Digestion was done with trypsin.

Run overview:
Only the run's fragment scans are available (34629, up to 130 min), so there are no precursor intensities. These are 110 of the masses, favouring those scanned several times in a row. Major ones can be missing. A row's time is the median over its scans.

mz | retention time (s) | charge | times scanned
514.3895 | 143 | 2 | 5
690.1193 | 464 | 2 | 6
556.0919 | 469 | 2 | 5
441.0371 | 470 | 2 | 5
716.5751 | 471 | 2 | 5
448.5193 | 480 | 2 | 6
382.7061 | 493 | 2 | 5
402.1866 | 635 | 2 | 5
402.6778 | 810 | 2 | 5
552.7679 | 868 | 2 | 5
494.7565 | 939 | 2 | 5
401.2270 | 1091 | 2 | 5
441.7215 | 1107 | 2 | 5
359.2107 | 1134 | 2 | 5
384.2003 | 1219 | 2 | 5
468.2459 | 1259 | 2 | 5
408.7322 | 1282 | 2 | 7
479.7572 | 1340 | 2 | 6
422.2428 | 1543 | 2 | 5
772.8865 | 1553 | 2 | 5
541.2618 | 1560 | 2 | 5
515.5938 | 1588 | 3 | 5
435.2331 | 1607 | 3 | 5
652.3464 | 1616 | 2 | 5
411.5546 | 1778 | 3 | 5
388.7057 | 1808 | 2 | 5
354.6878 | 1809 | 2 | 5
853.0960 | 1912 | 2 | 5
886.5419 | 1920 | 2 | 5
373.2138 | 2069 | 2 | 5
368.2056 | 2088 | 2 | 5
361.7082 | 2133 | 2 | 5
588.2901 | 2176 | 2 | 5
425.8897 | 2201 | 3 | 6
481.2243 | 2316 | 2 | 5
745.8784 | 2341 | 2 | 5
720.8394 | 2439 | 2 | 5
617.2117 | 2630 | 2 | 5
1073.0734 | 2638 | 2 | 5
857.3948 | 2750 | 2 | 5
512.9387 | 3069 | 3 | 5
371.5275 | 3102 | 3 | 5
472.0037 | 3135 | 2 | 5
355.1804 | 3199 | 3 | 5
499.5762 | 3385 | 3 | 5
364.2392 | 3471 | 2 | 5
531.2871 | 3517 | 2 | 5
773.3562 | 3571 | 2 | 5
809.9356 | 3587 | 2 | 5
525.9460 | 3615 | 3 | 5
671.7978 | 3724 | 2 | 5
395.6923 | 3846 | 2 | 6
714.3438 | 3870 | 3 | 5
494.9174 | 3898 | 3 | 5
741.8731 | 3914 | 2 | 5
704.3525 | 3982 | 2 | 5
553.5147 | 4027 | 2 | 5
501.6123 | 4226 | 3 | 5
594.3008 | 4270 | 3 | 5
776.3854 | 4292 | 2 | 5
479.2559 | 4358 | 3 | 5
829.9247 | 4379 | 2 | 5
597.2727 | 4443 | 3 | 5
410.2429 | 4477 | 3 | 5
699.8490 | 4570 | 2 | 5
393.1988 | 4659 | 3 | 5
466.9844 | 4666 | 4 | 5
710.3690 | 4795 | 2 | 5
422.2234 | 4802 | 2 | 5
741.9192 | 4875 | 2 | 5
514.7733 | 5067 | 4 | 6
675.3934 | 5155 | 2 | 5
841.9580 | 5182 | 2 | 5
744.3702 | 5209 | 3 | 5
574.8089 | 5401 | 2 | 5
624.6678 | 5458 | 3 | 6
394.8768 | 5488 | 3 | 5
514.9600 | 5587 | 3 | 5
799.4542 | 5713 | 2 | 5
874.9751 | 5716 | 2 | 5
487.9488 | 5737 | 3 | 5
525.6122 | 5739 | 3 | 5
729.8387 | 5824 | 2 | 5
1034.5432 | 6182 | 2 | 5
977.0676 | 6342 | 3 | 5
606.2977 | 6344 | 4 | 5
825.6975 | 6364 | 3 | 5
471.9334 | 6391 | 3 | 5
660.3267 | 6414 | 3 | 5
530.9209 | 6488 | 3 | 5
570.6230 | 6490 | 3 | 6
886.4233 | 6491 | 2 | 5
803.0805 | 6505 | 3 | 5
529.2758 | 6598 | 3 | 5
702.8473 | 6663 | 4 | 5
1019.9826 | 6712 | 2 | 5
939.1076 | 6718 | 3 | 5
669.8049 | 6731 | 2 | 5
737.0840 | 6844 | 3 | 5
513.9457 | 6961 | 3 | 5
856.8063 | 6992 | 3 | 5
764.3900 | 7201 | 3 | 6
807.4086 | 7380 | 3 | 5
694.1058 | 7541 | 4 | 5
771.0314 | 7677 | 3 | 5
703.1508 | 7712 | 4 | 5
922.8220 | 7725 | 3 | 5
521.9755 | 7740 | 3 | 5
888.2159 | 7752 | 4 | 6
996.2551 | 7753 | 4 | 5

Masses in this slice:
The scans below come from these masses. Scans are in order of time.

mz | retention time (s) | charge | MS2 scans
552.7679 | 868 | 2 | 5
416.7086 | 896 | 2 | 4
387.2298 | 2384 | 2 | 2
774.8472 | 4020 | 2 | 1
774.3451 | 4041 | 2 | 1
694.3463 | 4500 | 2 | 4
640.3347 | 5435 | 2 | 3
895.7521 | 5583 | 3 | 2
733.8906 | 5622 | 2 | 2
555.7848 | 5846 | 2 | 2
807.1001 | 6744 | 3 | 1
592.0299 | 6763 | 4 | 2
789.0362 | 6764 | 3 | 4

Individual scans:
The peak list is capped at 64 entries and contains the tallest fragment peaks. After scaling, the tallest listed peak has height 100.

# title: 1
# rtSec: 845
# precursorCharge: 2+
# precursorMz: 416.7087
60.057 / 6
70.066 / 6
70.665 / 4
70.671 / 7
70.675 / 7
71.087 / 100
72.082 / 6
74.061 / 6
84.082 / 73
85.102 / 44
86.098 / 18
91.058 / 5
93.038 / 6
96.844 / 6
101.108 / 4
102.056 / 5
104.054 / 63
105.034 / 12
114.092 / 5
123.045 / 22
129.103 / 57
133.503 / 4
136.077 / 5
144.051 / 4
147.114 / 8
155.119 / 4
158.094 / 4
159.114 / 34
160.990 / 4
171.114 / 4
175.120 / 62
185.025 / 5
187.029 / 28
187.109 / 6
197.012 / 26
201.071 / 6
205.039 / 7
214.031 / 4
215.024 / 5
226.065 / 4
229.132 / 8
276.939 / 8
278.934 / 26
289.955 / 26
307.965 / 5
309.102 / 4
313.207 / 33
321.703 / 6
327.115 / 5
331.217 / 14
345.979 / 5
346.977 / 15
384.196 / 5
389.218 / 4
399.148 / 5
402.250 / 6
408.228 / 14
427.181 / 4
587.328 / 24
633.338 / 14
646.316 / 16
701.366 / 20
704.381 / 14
Candidates, best first: unknown

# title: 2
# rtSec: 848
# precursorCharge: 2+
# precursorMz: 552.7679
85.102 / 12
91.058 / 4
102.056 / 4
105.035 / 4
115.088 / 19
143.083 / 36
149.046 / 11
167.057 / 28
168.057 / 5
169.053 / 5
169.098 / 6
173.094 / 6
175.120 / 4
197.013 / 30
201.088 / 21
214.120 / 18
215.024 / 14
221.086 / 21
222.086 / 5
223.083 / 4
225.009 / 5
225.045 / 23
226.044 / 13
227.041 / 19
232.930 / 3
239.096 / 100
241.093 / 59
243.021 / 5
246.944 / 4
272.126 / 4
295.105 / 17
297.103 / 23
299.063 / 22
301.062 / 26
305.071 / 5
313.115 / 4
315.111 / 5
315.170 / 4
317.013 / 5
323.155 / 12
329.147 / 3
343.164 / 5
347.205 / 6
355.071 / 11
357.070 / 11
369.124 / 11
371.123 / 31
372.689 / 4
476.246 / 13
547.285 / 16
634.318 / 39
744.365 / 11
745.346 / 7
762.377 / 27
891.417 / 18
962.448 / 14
Candidates, best first: {"AAAEQSAETAR": "secure"}
Peak annotations:
immonium E 102.06
a2 115.09
b2 143.08
y1 175.12
b3 214.12
internal AAE 272.13
a4 315.17
internal AEQ 329.15
b4 343.16
y3 347.21
y7-H2O²⁺ 372.69
y4 476.25
y5 547.29
y6 634.32
y7-H2O 744.37
y7-NH3 745.35
y7 762.38
y8 891.42
y9 962.45

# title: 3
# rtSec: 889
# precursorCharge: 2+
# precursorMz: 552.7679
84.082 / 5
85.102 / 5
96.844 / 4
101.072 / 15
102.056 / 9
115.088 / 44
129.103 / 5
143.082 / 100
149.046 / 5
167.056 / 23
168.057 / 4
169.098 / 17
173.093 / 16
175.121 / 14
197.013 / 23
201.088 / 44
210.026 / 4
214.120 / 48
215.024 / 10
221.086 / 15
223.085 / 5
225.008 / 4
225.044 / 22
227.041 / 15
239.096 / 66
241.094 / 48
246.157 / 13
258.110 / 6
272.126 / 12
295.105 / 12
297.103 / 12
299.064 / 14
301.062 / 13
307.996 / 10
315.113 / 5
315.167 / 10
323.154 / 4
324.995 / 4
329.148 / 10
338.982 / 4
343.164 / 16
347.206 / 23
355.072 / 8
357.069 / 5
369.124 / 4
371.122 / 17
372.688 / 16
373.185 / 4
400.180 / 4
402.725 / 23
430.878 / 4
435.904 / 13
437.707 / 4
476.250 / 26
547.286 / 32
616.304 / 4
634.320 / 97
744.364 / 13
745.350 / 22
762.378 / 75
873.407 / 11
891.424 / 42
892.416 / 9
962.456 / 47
Same precursor as scan 2. Recurring here: scan 2's y1, y3, y4, y5, y6, y7, y8 and y9.
Candidates, best first: {"AAAEQSAETAR": "secure"}
Peak annotations:
immonium Q 101.07
immonium E 102.06
a2 115.09
b2 143.08
internal TA 173.09
y1 175.12
internal AE 201.09
b3 214.12
y2 246.16
internal EQ 258.11
internal AAE 272.13
a4 315.17
internal AEQ 329.15
b4 343.16
y3 347.21
y7-H2O²⁺ 372.69
y4 476.25
y5 547.29
y6-H2O 616.30
y6 634.32
y7-H2O 744.36
y7-NH3 745.35
y7 762.38
y8-H2O 873.41
y8 891.42
y9 962.46

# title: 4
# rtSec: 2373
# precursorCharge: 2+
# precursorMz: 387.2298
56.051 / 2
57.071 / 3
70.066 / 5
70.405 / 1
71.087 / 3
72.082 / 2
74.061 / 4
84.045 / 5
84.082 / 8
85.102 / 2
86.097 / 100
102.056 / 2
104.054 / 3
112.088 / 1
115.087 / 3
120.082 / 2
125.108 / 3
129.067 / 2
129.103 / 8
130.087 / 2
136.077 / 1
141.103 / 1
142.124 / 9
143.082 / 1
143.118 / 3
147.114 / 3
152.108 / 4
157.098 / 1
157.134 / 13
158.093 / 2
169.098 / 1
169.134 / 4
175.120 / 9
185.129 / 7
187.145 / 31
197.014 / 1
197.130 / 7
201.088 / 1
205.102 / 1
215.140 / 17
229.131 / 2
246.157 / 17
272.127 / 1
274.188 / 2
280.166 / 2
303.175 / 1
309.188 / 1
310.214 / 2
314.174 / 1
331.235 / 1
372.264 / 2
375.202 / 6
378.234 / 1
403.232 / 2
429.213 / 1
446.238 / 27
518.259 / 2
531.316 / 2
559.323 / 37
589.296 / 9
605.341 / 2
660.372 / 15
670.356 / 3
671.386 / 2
Candidates, best first: {"LTIAEAR": "secure"}
Peak annotations:
immonium T 74.06
immonium E-H2O 84.05
immonium L/I 86.10
immonium E 102.06
immonium R-NH3 112.09
internal IA-CO 157.13
y1-NH3 158.09
y1 175.12
internal IA 185.13
a2 187.15
b2-H2O 197.13
internal AE 201.09
b2 215.14
y2-NH3 229.13
y2 246.16
internal AEA 272.13
y5²⁺ 280.17
b3-H2O 310.21
internal IAE 314.17
y3 375.20
y4-NH3 429.21
y4 446.24
y5 559.32
y6 660.37

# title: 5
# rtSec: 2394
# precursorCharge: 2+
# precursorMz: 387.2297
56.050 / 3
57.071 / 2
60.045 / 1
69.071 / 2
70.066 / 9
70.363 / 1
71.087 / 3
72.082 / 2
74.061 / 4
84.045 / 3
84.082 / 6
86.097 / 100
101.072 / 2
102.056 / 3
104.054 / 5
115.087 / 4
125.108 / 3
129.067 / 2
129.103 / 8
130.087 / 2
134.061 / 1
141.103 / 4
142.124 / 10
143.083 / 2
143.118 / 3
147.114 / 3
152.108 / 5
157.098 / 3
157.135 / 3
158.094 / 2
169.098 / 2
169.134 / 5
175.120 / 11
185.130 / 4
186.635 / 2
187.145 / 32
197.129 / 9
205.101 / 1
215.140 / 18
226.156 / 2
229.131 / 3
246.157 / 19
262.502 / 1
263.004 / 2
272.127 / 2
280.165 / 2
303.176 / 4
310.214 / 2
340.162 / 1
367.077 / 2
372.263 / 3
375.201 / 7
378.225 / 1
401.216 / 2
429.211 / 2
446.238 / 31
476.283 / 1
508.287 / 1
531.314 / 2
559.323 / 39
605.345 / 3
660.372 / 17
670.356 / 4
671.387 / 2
The same precursor as scan 4 and at about the same time. The peaks in common include that scan's b2, y1, y2, y3, y4, y5, y5²⁺ and y6.
Candidates, best first: {"LTIAEAR": "secure"}
Peak annotations:
immonium T 74.06
immonium E-H2O 84.05
immonium L/I 86.10
immonium E 102.06
internal IA-CO 157.14
y1-NH3 158.09
y1 175.12
internal IA 185.13
a2 187.15
b2-H2O 197.13
b2 215.14
y2-NH3 229.13
y2 246.16
internal AEA 272.13
y5²⁺ 280.17
b3-H2O 310.21
y3 375.20
parent-H2O²⁺ 378.23
y4-NH3 429.21
y4 446.24
y5 559.32
y6 660.37

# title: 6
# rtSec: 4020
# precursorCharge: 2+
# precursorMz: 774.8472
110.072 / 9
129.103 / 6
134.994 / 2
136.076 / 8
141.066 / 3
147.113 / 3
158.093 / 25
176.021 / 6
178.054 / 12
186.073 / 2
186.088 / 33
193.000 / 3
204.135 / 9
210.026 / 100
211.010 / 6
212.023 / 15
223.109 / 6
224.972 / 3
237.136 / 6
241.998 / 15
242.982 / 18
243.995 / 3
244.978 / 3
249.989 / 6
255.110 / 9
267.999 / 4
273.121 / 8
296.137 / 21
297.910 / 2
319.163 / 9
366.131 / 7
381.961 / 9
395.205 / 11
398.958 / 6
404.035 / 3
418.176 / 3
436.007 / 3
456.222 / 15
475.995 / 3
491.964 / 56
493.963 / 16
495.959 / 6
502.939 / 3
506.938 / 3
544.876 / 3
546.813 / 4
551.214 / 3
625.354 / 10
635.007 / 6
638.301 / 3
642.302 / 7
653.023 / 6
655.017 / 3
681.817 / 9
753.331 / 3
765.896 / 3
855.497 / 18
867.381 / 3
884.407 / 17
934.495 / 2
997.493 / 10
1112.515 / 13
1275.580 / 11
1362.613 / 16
Candidates, best first: {"NASYDINQWHDGK as its M+1 isotope": "secure"}
Peak annotations:
immonium H 110.07
y1-H2O 129.10
immonium Y 136.08
y1 147.11
a2 158.09
b2 186.09
y2 204.14
b3-H2O 255.11
b3 273.12
y3 319.16
internal SYD 366.13
b4-H2O 418.18
y4 456.22
b5 551.21
y10²⁺ 638.30
y5 642.30
y11²⁺ 681.82
y6-NH3 753.33
y7-NH3 867.38
y7 884.41
y8 997.49
y9 1112.52
y10 1275.58
y11 1362.61

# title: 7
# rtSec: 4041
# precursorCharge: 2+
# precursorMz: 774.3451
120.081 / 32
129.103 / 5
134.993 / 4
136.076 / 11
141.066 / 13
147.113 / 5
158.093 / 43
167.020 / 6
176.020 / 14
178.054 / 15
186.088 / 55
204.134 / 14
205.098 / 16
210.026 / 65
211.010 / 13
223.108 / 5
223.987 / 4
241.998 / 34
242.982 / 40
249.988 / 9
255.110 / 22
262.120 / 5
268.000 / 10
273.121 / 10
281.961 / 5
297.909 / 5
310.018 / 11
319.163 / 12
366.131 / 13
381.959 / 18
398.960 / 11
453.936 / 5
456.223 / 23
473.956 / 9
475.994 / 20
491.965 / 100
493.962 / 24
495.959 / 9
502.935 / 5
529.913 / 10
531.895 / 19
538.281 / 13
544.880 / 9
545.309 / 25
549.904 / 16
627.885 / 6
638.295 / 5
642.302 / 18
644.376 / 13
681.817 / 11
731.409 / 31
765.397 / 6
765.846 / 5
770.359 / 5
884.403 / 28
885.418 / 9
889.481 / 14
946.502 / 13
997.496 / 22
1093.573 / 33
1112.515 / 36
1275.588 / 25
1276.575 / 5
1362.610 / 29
Candidates, best first: {"NASYDINQWHDGK": "secure"}
Peak annotations:
y1-H2O 129.10
immonium Y 136.08
y1 147.11
a2 158.09
b2 186.09
y2 204.13
b3-H2O 255.11
b3 273.12
y3 319.16
internal SYD 366.13
y4 456.22
y10²⁺ 638.30
y5 642.30
y11²⁺ 681.82
parent-NH3²⁺ 765.85
y6 770.36
y7 884.40
y8 997.50
y9 1112.52
y10 1275.59
y11 1362.61

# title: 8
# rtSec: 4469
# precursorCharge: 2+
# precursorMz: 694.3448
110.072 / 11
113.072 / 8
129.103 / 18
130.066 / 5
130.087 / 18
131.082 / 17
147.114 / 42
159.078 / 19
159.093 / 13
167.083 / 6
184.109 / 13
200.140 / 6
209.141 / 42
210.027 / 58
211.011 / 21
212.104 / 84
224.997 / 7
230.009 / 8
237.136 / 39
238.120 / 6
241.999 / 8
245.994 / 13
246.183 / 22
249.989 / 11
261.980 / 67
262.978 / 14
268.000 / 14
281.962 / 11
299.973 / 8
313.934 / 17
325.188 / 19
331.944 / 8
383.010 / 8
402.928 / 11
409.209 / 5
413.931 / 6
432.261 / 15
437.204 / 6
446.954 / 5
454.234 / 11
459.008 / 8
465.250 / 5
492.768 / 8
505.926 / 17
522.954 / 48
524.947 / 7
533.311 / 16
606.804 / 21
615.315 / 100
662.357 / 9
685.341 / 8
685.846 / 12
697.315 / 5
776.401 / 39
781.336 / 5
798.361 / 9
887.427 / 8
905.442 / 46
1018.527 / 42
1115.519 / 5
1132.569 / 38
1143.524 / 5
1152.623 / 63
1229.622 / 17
Candidates, best first: {"GTPNLENETWVK": "secure"}
Peak annotations:
y1-H2O 129.10
y1-NH3 130.09
a2 131.08
y1 147.11
b2 159.08
immonium W 159.09
internal PN-CO 184.11
internal PN 212.10
b3-H2O 238.12
y2 246.18
internal PNL 325.19
y3 432.26
internal PNLE 454.23
b5-H2O 465.25
y4 533.31
y10-NH3²⁺ 606.80
y10²⁺ 615.32
y5 662.36
parent-H2O²⁺ 685.34
parent-H2O²⁺ 13C 685.85
internal PNLENE 697.32
y6 776.40
y7-H2O 887.43
y7 905.44
y8 1018.53
y9 1132.57
y10 1229.62

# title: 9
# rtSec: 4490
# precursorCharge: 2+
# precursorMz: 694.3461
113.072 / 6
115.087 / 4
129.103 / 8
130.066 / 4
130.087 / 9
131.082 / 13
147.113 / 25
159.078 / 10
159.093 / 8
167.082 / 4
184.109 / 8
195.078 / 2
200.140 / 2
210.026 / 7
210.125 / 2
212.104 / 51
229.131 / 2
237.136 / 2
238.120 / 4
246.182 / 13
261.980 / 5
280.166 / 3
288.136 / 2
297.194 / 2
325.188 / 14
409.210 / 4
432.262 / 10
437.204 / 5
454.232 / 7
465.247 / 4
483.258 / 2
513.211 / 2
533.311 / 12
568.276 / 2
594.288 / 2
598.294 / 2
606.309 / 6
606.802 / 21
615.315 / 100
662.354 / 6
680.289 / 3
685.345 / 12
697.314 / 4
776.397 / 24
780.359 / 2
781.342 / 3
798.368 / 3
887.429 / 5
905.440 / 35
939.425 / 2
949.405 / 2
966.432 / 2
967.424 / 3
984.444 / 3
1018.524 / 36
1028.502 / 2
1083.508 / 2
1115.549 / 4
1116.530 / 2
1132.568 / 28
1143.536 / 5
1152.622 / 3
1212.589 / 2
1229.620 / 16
Same precursor as scan 8 and at about the same time. Shared peaks include that scan's y4, y5, y6, y7, y8, y9, y10 and y10²⁺.
Candidates, best first: {"GTPNLENETWVK": "secure"}
Peak annotations:
y1-H2O 129.10
y1-NH3 130.09
a2 131.08
y1 147.11
b2 159.08
immonium W 159.09
internal PN-CO 184.11
internal PN 212.10
b3-H2O 238.12
y2 246.18
internal TW 288.14
internal PNL 325.19
y3 432.26
internal PNLE 454.23
b5-H2O 465.25
b5 483.26
y4 533.31
internal PNLEN 568.28
b6-H2O 594.29
y10-H2O²⁺ 606.31
y10-NH3²⁺ 606.80
y10²⁺ 615.32
y5 662.35
parent-H2O²⁺ 685.35
internal PNLENE 697.31
y6 776.40
y7-H2O 887.43
y7 905.44
y8 1018.52
y9-NH3 1115.55
y9 1132.57
y10-NH3 1212.59
y10 1229.62

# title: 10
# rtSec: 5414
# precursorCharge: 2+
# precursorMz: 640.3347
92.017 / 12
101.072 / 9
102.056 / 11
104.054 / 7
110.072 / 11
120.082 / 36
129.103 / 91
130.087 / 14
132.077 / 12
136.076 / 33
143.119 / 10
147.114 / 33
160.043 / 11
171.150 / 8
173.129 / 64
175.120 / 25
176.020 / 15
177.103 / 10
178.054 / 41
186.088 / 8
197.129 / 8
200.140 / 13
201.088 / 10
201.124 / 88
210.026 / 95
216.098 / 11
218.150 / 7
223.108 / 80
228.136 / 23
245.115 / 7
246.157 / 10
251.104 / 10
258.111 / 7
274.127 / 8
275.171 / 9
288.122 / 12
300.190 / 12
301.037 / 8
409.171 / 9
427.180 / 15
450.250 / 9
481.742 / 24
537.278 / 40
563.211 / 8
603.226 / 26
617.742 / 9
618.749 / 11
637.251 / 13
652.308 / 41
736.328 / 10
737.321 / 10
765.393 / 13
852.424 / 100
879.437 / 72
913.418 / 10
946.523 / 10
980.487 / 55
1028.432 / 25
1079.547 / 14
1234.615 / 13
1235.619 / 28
Candidates, best first: {"SLVQSLDSGFAR": "secure"}
Peak annotations:
immonium Q 101.07
immonium F 120.08
a2 173.13
y1 175.12
b2 201.12
y2 246.16
b3 300.19
y4 450.25
y9-H2O²⁺ 481.74
y5 537.28
y6 652.31
y7 765.39
y8 852.42
y9 980.49
y10 1079.55

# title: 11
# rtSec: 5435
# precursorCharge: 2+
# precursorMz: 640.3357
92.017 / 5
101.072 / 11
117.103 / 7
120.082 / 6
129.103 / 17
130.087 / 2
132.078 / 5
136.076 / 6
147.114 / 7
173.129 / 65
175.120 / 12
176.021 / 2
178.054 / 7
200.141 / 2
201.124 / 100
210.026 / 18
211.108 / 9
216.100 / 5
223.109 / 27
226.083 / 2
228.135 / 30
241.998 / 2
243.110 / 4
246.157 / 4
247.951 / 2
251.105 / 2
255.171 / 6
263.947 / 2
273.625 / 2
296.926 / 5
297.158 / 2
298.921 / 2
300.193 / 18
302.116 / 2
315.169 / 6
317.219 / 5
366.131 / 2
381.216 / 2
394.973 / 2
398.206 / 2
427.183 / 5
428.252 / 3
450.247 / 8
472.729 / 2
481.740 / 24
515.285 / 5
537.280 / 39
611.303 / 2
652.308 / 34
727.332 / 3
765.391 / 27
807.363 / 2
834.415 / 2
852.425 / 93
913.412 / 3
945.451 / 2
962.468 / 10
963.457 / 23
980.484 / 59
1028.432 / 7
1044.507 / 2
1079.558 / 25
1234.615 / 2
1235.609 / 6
Same precursor as scan 10 and at about the same time. Shared peaks include scan 10's y2, y4, y5, y6, y7, y8, y9 and y10.
Candidates, best first: {"SLVQSLDSGFAR": "secure"}
Peak annotations:
immonium Q 101.07
immonium F 120.08
a2 173.13
y1 175.12
internal VQ-CO 200.14
b2 201.12
internal QS 216.10
internal VQ 228.14
y2 246.16
internal VQS-H2O 297.16
b3 300.19
internal VQS 315.17
b4 428.25
y4 450.25
y9-H2O²⁺ 481.74
b5 515.29
y5 537.28
y6 652.31
y7 765.39
y8-H2O 834.42
y8 852.43
y9-H2O 962.47
y9-NH3 963.46
y9 980.48
y10 1079.56

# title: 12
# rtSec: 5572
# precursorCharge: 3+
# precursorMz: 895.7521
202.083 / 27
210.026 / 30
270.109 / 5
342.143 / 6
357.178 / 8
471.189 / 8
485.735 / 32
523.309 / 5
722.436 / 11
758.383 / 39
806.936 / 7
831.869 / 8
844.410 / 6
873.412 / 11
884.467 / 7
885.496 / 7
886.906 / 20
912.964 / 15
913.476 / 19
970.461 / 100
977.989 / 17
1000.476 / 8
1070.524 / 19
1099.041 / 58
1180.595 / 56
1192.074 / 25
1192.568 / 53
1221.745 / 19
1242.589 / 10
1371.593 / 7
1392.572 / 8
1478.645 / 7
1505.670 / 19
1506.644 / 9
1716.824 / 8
Candidates, best first: {"SNTGEGGEEPDRYLPLPDGSVNPER": "probable"}
Peak annotations:
b2 202.08
internal PDG 270.11
b4-H2O 342.14
b5-H2O 471.19
y9²⁺ 485.74
y7 758.38
y14²⁺ 806.94
y8 873.41
y16²⁺ 912.96
y9 970.46
y19²⁺ 1070.52
y20²⁺ 1099.04
y11 1180.60
y22²⁺ 1192.07
y22²⁺ 13C 1192.57
y23²⁺ 1242.59
b13 1392.57
b14 1505.67

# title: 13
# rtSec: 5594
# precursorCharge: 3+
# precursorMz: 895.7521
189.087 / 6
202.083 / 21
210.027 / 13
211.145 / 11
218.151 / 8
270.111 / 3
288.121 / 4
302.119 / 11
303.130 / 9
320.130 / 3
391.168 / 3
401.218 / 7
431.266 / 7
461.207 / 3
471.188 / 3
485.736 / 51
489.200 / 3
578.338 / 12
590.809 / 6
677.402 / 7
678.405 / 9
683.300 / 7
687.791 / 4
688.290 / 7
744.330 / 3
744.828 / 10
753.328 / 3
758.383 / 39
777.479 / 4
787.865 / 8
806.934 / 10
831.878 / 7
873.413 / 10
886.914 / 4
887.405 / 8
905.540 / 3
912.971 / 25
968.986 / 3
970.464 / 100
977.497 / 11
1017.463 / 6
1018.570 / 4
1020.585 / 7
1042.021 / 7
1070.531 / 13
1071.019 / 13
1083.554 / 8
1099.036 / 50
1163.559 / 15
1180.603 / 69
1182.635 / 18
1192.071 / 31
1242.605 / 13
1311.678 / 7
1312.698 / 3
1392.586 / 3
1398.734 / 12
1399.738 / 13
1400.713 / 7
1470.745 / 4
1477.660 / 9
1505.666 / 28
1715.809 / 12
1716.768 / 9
Same precursor as scan 12 and at about the same time. Recurring here: that scan's y9²⁺, y11, y14²⁺, y16²⁺, y19²⁺, y20²⁺, y22²⁺ and y23²⁺.
Candidates, best first: {"SNTGEGGEEPDRYLPLPDGSVNPER": "secure"}
Peak annotations:
b2 202.08
internal LP 211.15
internal PDG 270.11
internal TGE 288.12
b3 303.13
y3 401.22
b5-H2O 471.19
y9²⁺ 485.74
b5 489.20
y11²⁺ 590.81
b13-H2O²⁺ 687.79
b13-NH3²⁺ 688.29
b14-H2O²⁺ 744.33
b14-NH3²⁺ 744.83
b14²⁺ 753.33
y7 758.38
y14²⁺ 806.93
y8 873.41
y16²⁺ 912.97
y17-NH3²⁺ 968.99
y9 970.46
y17²⁺ 977.50
y18²⁺ 1042.02
y19²⁺ 1070.53
y10 1083.55
y20²⁺ 1099.04
y21²⁺ 1163.56
y11 1180.60
y22²⁺ 1192.07
y23²⁺ 1242.61
b13 1392.59
a14 1477.66
b14 1505.67
b16 1715.81
Another precursor seems to contribute: STMASEYNQVVFNVAK, charge 2, m/z 894.43; its peaks: b2 189.09, y2 218.15, b3 320.13, b4 391.17, y4 431.27, y5 578.34, y6 677.40, y9 1018.57

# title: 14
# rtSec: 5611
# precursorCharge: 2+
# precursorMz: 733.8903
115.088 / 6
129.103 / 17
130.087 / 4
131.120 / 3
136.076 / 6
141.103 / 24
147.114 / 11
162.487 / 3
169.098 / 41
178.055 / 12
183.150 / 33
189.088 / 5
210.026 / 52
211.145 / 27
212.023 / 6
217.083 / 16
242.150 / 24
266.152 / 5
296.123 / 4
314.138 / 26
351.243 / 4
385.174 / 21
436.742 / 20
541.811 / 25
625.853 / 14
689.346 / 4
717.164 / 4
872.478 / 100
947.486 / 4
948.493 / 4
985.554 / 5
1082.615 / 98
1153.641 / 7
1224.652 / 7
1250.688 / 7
Candidates, best first: {"TDPAPLPSELEGLK": "probable"}
Peak annotations:
y1-H2O 129.10
y1-NH3 130.09
internal PA-CO 141.10
y1 147.11
internal PA 169.10
internal PL-CO 183.15
a2 189.09
internal PL 211.15
b2 217.08
internal PAP 266.15
b3-H2O 296.12
b3 314.14
b4 385.17
y8²⁺ 436.74
y10²⁺ 541.81
y12²⁺ 625.85
y8 872.48
y9 985.55
y10 1082.62

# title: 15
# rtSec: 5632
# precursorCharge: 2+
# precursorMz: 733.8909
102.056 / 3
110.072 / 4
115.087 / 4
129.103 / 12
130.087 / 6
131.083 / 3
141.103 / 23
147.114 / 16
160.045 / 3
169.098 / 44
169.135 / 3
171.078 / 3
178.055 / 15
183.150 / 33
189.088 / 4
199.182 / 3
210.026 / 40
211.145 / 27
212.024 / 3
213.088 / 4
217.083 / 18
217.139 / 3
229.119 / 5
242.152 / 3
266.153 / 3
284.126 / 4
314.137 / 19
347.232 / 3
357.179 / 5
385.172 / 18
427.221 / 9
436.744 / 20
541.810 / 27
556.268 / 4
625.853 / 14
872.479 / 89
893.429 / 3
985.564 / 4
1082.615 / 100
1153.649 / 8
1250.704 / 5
Same precursor as scan 14 and at about the same time. The peaks in common include scan 14's b4, y1, y8, y8²⁺, y9, y10, y10²⁺ and y12²⁺.
Candidates, best first: {"TDPAPLPSELEGLK": "probable"}
Peak annotations:
immonium E 102.06
y1-H2O 129.10
y1-NH3 130.09
internal PA-CO 141.10
y1 147.11
internal PA 169.10
internal PL-CO 183.15
a2 189.09
internal PL 211.15
internal DP 213.09
b2 217.08
internal PAP 266.15
internal DPA 284.13
b3 314.14
a4 357.18
b4 385.17
internal LPSE 427.22
y8²⁺ 436.74
y10²⁺ 541.81
internal PSELE 556.27
y12²⁺ 625.85
y8 872.48
y9 985.56
y10 1082.62
y11 1153.65
y12 1250.70

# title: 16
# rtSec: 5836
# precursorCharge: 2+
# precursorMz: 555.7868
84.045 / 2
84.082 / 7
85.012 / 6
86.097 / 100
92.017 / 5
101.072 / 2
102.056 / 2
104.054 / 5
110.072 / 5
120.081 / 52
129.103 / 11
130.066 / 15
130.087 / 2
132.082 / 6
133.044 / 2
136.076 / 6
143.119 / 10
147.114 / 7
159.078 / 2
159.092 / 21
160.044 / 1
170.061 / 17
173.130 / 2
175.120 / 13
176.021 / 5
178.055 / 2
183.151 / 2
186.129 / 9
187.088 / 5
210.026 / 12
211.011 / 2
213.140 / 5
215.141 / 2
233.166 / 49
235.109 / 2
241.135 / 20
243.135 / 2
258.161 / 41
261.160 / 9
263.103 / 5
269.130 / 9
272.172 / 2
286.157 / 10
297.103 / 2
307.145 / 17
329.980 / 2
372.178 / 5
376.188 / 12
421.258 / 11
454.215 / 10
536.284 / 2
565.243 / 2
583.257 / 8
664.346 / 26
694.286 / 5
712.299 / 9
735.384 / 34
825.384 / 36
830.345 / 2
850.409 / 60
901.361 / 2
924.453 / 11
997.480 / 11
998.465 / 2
Candidates, best first: {"LFDAGADVFR": "probable"}
Peak annotations:
immonium L/I 86.10
immonium F 120.08
y1 175.12
a2 233.17
internal FD-CO 235.11
b2 261.16
internal FD 263.10
b3 376.19
y3 421.26
y4 536.28
y6 664.35
y7 735.38
y8 850.41
y9 997.48

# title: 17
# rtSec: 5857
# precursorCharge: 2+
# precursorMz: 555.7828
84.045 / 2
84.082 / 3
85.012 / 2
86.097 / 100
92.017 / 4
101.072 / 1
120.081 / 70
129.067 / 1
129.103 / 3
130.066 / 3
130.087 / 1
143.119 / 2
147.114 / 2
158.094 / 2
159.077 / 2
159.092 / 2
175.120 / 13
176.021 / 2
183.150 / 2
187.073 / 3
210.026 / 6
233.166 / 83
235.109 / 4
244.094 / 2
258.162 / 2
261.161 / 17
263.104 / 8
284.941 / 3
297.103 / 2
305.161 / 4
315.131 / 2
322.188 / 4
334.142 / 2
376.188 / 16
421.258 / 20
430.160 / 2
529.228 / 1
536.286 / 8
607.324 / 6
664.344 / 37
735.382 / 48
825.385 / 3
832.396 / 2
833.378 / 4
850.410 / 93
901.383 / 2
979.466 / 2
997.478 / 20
The same precursor as scan 16 and at about the same time. Shared peaks include that scan's b3, y1, y3, y4, y6, y7, y8 and y9.
Candidates, best first: {"LFDAGADVFR": "secure"}
Peak annotations:
immonium L/I 86.10
internal AG-CO 101.07
immonium F 120.08
internal AG 129.07
y1-NH3 158.09
internal DA-CO 159.08
y1 175.12
internal DA 187.07
a2 233.17
internal FD-CO 235.11
internal DAG 244.09
b2 261.16
internal FD 263.10
y2-NH3 305.16
internal DAGA 315.13
y2 322.19
internal FDA 334.14
b3 376.19
y3 421.26
y4 536.29
y5 607.32
y6 664.34
y7 735.38
y8-H2O 832.40
y8-NH3 833.38
y8 850.41
y9-H2O 979.47
y9 997.48

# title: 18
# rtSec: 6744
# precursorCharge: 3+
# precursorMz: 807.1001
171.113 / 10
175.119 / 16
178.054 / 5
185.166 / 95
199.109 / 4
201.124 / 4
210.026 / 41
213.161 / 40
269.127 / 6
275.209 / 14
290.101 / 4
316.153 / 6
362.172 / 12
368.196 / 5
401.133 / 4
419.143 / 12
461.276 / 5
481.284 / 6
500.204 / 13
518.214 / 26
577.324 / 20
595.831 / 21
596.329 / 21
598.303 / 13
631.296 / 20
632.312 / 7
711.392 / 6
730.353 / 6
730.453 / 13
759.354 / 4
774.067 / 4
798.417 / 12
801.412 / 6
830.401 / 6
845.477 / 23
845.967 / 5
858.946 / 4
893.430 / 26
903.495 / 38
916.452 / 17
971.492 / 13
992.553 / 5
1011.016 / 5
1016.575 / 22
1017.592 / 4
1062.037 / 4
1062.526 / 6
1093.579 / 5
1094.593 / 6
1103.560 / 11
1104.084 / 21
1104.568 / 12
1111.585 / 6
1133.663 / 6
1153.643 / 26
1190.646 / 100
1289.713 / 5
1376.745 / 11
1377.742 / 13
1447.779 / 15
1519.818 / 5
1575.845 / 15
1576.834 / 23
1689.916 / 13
Candidates, best first: {"VISDSEVIGAASVPTFDGLVADKK as its M+1 isotope": "secure"}
Peak annotations:
internal IG 171.11
a2 185.17
internal PT 199.11
internal IS 201.12
b2 213.16
y2 275.21
internal SDS 290.10
internal ISD 316.15
internal SDSE 419.14
y4 461.28
y11²⁺ 595.83
y11²⁺ 13C 596.33
b6 631.30
b7 730.35
y7 730.45
y8 845.48
b10 971.49
y9 992.55
y10 1093.58
y22²⁺ 1103.56
b12-H2O 1111.59
y11 1190.65
y12 1289.71
y13 1376.75
y13 13C 1377.74
y14 1447.78
y16 1575.85

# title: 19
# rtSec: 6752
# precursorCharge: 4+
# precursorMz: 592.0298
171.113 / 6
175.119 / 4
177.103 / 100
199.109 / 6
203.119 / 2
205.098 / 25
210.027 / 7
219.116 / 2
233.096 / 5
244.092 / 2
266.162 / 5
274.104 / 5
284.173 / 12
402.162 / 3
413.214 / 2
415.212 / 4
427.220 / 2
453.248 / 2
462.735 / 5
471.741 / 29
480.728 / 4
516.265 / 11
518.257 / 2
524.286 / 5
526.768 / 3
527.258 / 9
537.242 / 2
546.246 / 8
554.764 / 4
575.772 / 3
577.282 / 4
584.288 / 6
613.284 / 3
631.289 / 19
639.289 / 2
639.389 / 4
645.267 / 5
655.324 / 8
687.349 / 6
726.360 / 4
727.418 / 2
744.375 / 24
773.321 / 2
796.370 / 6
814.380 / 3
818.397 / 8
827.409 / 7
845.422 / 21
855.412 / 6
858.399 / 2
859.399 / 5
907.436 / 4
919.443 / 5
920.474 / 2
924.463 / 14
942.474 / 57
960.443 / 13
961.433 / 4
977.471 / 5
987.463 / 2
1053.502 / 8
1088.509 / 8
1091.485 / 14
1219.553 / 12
Candidates, best first: {"GFMTTIHAYTGDQPTLDTMHK": "probable"}
Peak annotations:
internal PT-CO 171.11
a2 177.10
internal PT 199.11
b2 205.10
internal MT 233.10
internal DQ 244.09
y2-H2O 266.16
internal TGD 274.10
y2 284.17
internal TGDQ 402.16
y3 415.21
internal PTLD 427.22
internal TTIH 453.25
y8-H2O²⁺ 462.74
y8²⁺ 471.74
y4 516.27
y9-H2O²⁺ 526.77
y9-NH3²⁺ 527.26
y5-H2O 613.28
y5 631.29
b12-H2O²⁺ 639.29
y6-H2O 726.36
y6 744.38
y7-H2O 827.41
y7 845.42
y8-H2O 924.46
y8 942.47
y9-NH3 1053.50

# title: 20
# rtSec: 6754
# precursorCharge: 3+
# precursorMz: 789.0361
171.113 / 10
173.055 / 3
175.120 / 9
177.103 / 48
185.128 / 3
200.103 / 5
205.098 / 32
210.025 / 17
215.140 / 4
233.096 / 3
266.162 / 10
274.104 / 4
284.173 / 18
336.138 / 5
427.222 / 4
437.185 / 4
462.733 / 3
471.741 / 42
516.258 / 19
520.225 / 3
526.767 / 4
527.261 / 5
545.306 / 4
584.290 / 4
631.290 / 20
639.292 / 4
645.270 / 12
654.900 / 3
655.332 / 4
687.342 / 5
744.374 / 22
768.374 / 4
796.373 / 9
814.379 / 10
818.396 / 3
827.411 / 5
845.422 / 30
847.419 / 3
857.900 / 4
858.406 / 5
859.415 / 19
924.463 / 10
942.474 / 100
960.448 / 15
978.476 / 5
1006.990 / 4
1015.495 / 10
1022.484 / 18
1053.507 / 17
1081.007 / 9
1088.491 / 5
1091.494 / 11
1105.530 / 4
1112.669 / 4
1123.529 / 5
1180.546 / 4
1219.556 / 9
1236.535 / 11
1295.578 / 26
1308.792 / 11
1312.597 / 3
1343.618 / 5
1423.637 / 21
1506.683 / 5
Same neutral mass as scan 19, in a different charge state and at about the same time. The peaks in common include that scan's b2, y2, y4, y5, y6, y7, y8 and y8²⁺.
Candidates, best first: {"GFMTTIHAYTGDQPTLDTMHK": "secure"}
Peak annotations:
internal GD 173.06
a2 177.10
b2 205.10
internal TI 215.14
internal MT 233.10
y2-H2O 266.16
internal TGD 274.10
y2 284.17
b3 336.14
internal PTLD 427.22
b4 437.19
y8-H2O²⁺ 462.73
y8²⁺ 471.74
y4 516.26
b5-H2O 520.23
y9-H2O²⁺ 526.77
y9-NH3²⁺ 527.26
y5 631.29
b12-H2O²⁺ 639.29
y6 744.37
y7-H2O 827.41
y7 845.42
y15²⁺ 857.90
y15²⁺ 13C 858.41
b8 859.42
y8-H2O 924.46
y8 942.47
y18²⁺ 1015.50
b9 1022.48
y9-NH3 1053.51
y19²⁺ 1081.01
b10-H2O 1105.53
b10 1123.53
b11 1180.55
b12 1295.58
y12 1343.62
b13 1423.64
y13 1506.68

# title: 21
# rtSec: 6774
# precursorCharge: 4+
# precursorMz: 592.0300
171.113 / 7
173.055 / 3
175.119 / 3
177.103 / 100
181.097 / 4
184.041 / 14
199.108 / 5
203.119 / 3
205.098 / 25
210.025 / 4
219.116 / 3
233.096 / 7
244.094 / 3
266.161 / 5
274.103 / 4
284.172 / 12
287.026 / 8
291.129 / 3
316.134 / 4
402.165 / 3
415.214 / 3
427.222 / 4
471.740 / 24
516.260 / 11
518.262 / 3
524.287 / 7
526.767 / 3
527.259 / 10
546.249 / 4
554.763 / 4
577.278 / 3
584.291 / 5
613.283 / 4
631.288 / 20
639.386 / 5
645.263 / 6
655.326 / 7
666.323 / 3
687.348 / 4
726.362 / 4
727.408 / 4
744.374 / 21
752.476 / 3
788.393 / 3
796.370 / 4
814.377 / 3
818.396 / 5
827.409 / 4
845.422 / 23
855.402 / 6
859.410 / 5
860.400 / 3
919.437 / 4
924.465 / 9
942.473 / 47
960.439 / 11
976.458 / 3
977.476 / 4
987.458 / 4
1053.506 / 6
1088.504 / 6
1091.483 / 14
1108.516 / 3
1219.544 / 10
The same precursor as scan 19 and at about the same time. The peaks in common include scan 19's y2, y3, y4, y5, y6, y7, y8 and y8²⁺.
Candidates, best first: {"GFMTTIHAYTGDQPTLDTMHK": "probable"}
Peak annotations:
internal PT-CO 171.11
internal GD 173.06
a2 177.10
internal PT-H2O 181.10
internal PT 199.11
b2 205.10
internal MT 233.10
internal DQ 244.09
y2-H2O 266.16
internal TGD 274.10
y2 284.17
internal TGDQ 402.17
y3 415.21
internal PTLD 427.22
y8²⁺ 471.74
y4 516.26
y9-H2O²⁺ 526.77
y9-NH3²⁺ 527.26
y5-H2O 613.28
y5 631.29
y6-H2O 726.36
y6 744.37
y7-H2O 827.41
y7 845.42
b8 859.41
y8-H2O 924.47
y8 942.47
y9-NH3 1053.51

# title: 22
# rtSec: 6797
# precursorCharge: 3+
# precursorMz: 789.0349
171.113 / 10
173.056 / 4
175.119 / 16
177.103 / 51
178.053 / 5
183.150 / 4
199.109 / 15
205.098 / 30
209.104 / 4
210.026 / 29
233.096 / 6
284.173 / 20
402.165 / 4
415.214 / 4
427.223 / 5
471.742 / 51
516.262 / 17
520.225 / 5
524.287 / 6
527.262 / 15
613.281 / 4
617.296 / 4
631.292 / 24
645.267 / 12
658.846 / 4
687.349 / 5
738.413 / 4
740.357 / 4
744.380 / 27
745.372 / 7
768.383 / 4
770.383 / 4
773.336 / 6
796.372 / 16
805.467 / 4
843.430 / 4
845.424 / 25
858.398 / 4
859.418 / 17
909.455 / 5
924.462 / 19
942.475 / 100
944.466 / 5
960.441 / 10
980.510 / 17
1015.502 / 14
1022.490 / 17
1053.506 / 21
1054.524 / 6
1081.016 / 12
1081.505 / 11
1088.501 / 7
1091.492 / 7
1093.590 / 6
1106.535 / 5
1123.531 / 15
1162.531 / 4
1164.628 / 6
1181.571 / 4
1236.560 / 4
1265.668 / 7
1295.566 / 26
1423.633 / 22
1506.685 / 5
The same precursor as scan 20. The peaks in common include that scan's y5, y6, y7, y8, y8²⁺, y13, y18²⁺ and y19²⁺.
Candidates, best first: {"GFMTTIHAYTGDQPTLDTMHK": "secure"}
Peak annotations:
internal PT-CO 171.11
internal GD 173.06
a2 177.10
internal PT 199.11
b2 205.10
internal HA 209.10
internal MT 233.10
y2 284.17
internal TGDQ 402.17
y3 415.21
internal PTLD 427.22
y8²⁺ 471.74
y4 516.26
b5-H2O 520.23
y9-NH3²⁺ 527.26
y5-H2O 613.28
y5 631.29
y6 744.38
b7-H2O 770.38
y7 845.42
b8 859.42
y8-H2O 924.46
y8 942.48
y18²⁺ 1015.50
b9 1022.49
y9-NH3 1053.51
y19²⁺ 1081.02
b10 1123.53
b11-H2O 1162.53
b12 1295.57
b13 1423.63
y13 1506.69

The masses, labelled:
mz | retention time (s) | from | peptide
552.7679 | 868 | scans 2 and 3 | AAAEQSAETAR
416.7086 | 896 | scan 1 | unassigned
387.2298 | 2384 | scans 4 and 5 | LTIAEAR
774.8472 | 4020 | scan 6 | NASYDINQWHDGK as its M+1 isotope
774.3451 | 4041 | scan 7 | NASYDINQWHDGK
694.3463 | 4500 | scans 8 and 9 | GTPNLENETWVK
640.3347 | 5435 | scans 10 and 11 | SLVQSLDSGFAR
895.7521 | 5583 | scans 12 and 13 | SNTGEGGEEPDRYLPLPDGSVNPER
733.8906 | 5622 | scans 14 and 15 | TDPAPLPSELEGLK
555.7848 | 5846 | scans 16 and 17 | LFDAGADVFR
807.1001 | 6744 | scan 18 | VISDSEVIGAASVPTFDGLVADKK as its M+1 isotope
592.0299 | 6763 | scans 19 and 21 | GFMTTIHAYTGDQPTLDTMHK
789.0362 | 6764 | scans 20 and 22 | GFMTTIHAYTGDQPTLDTMHK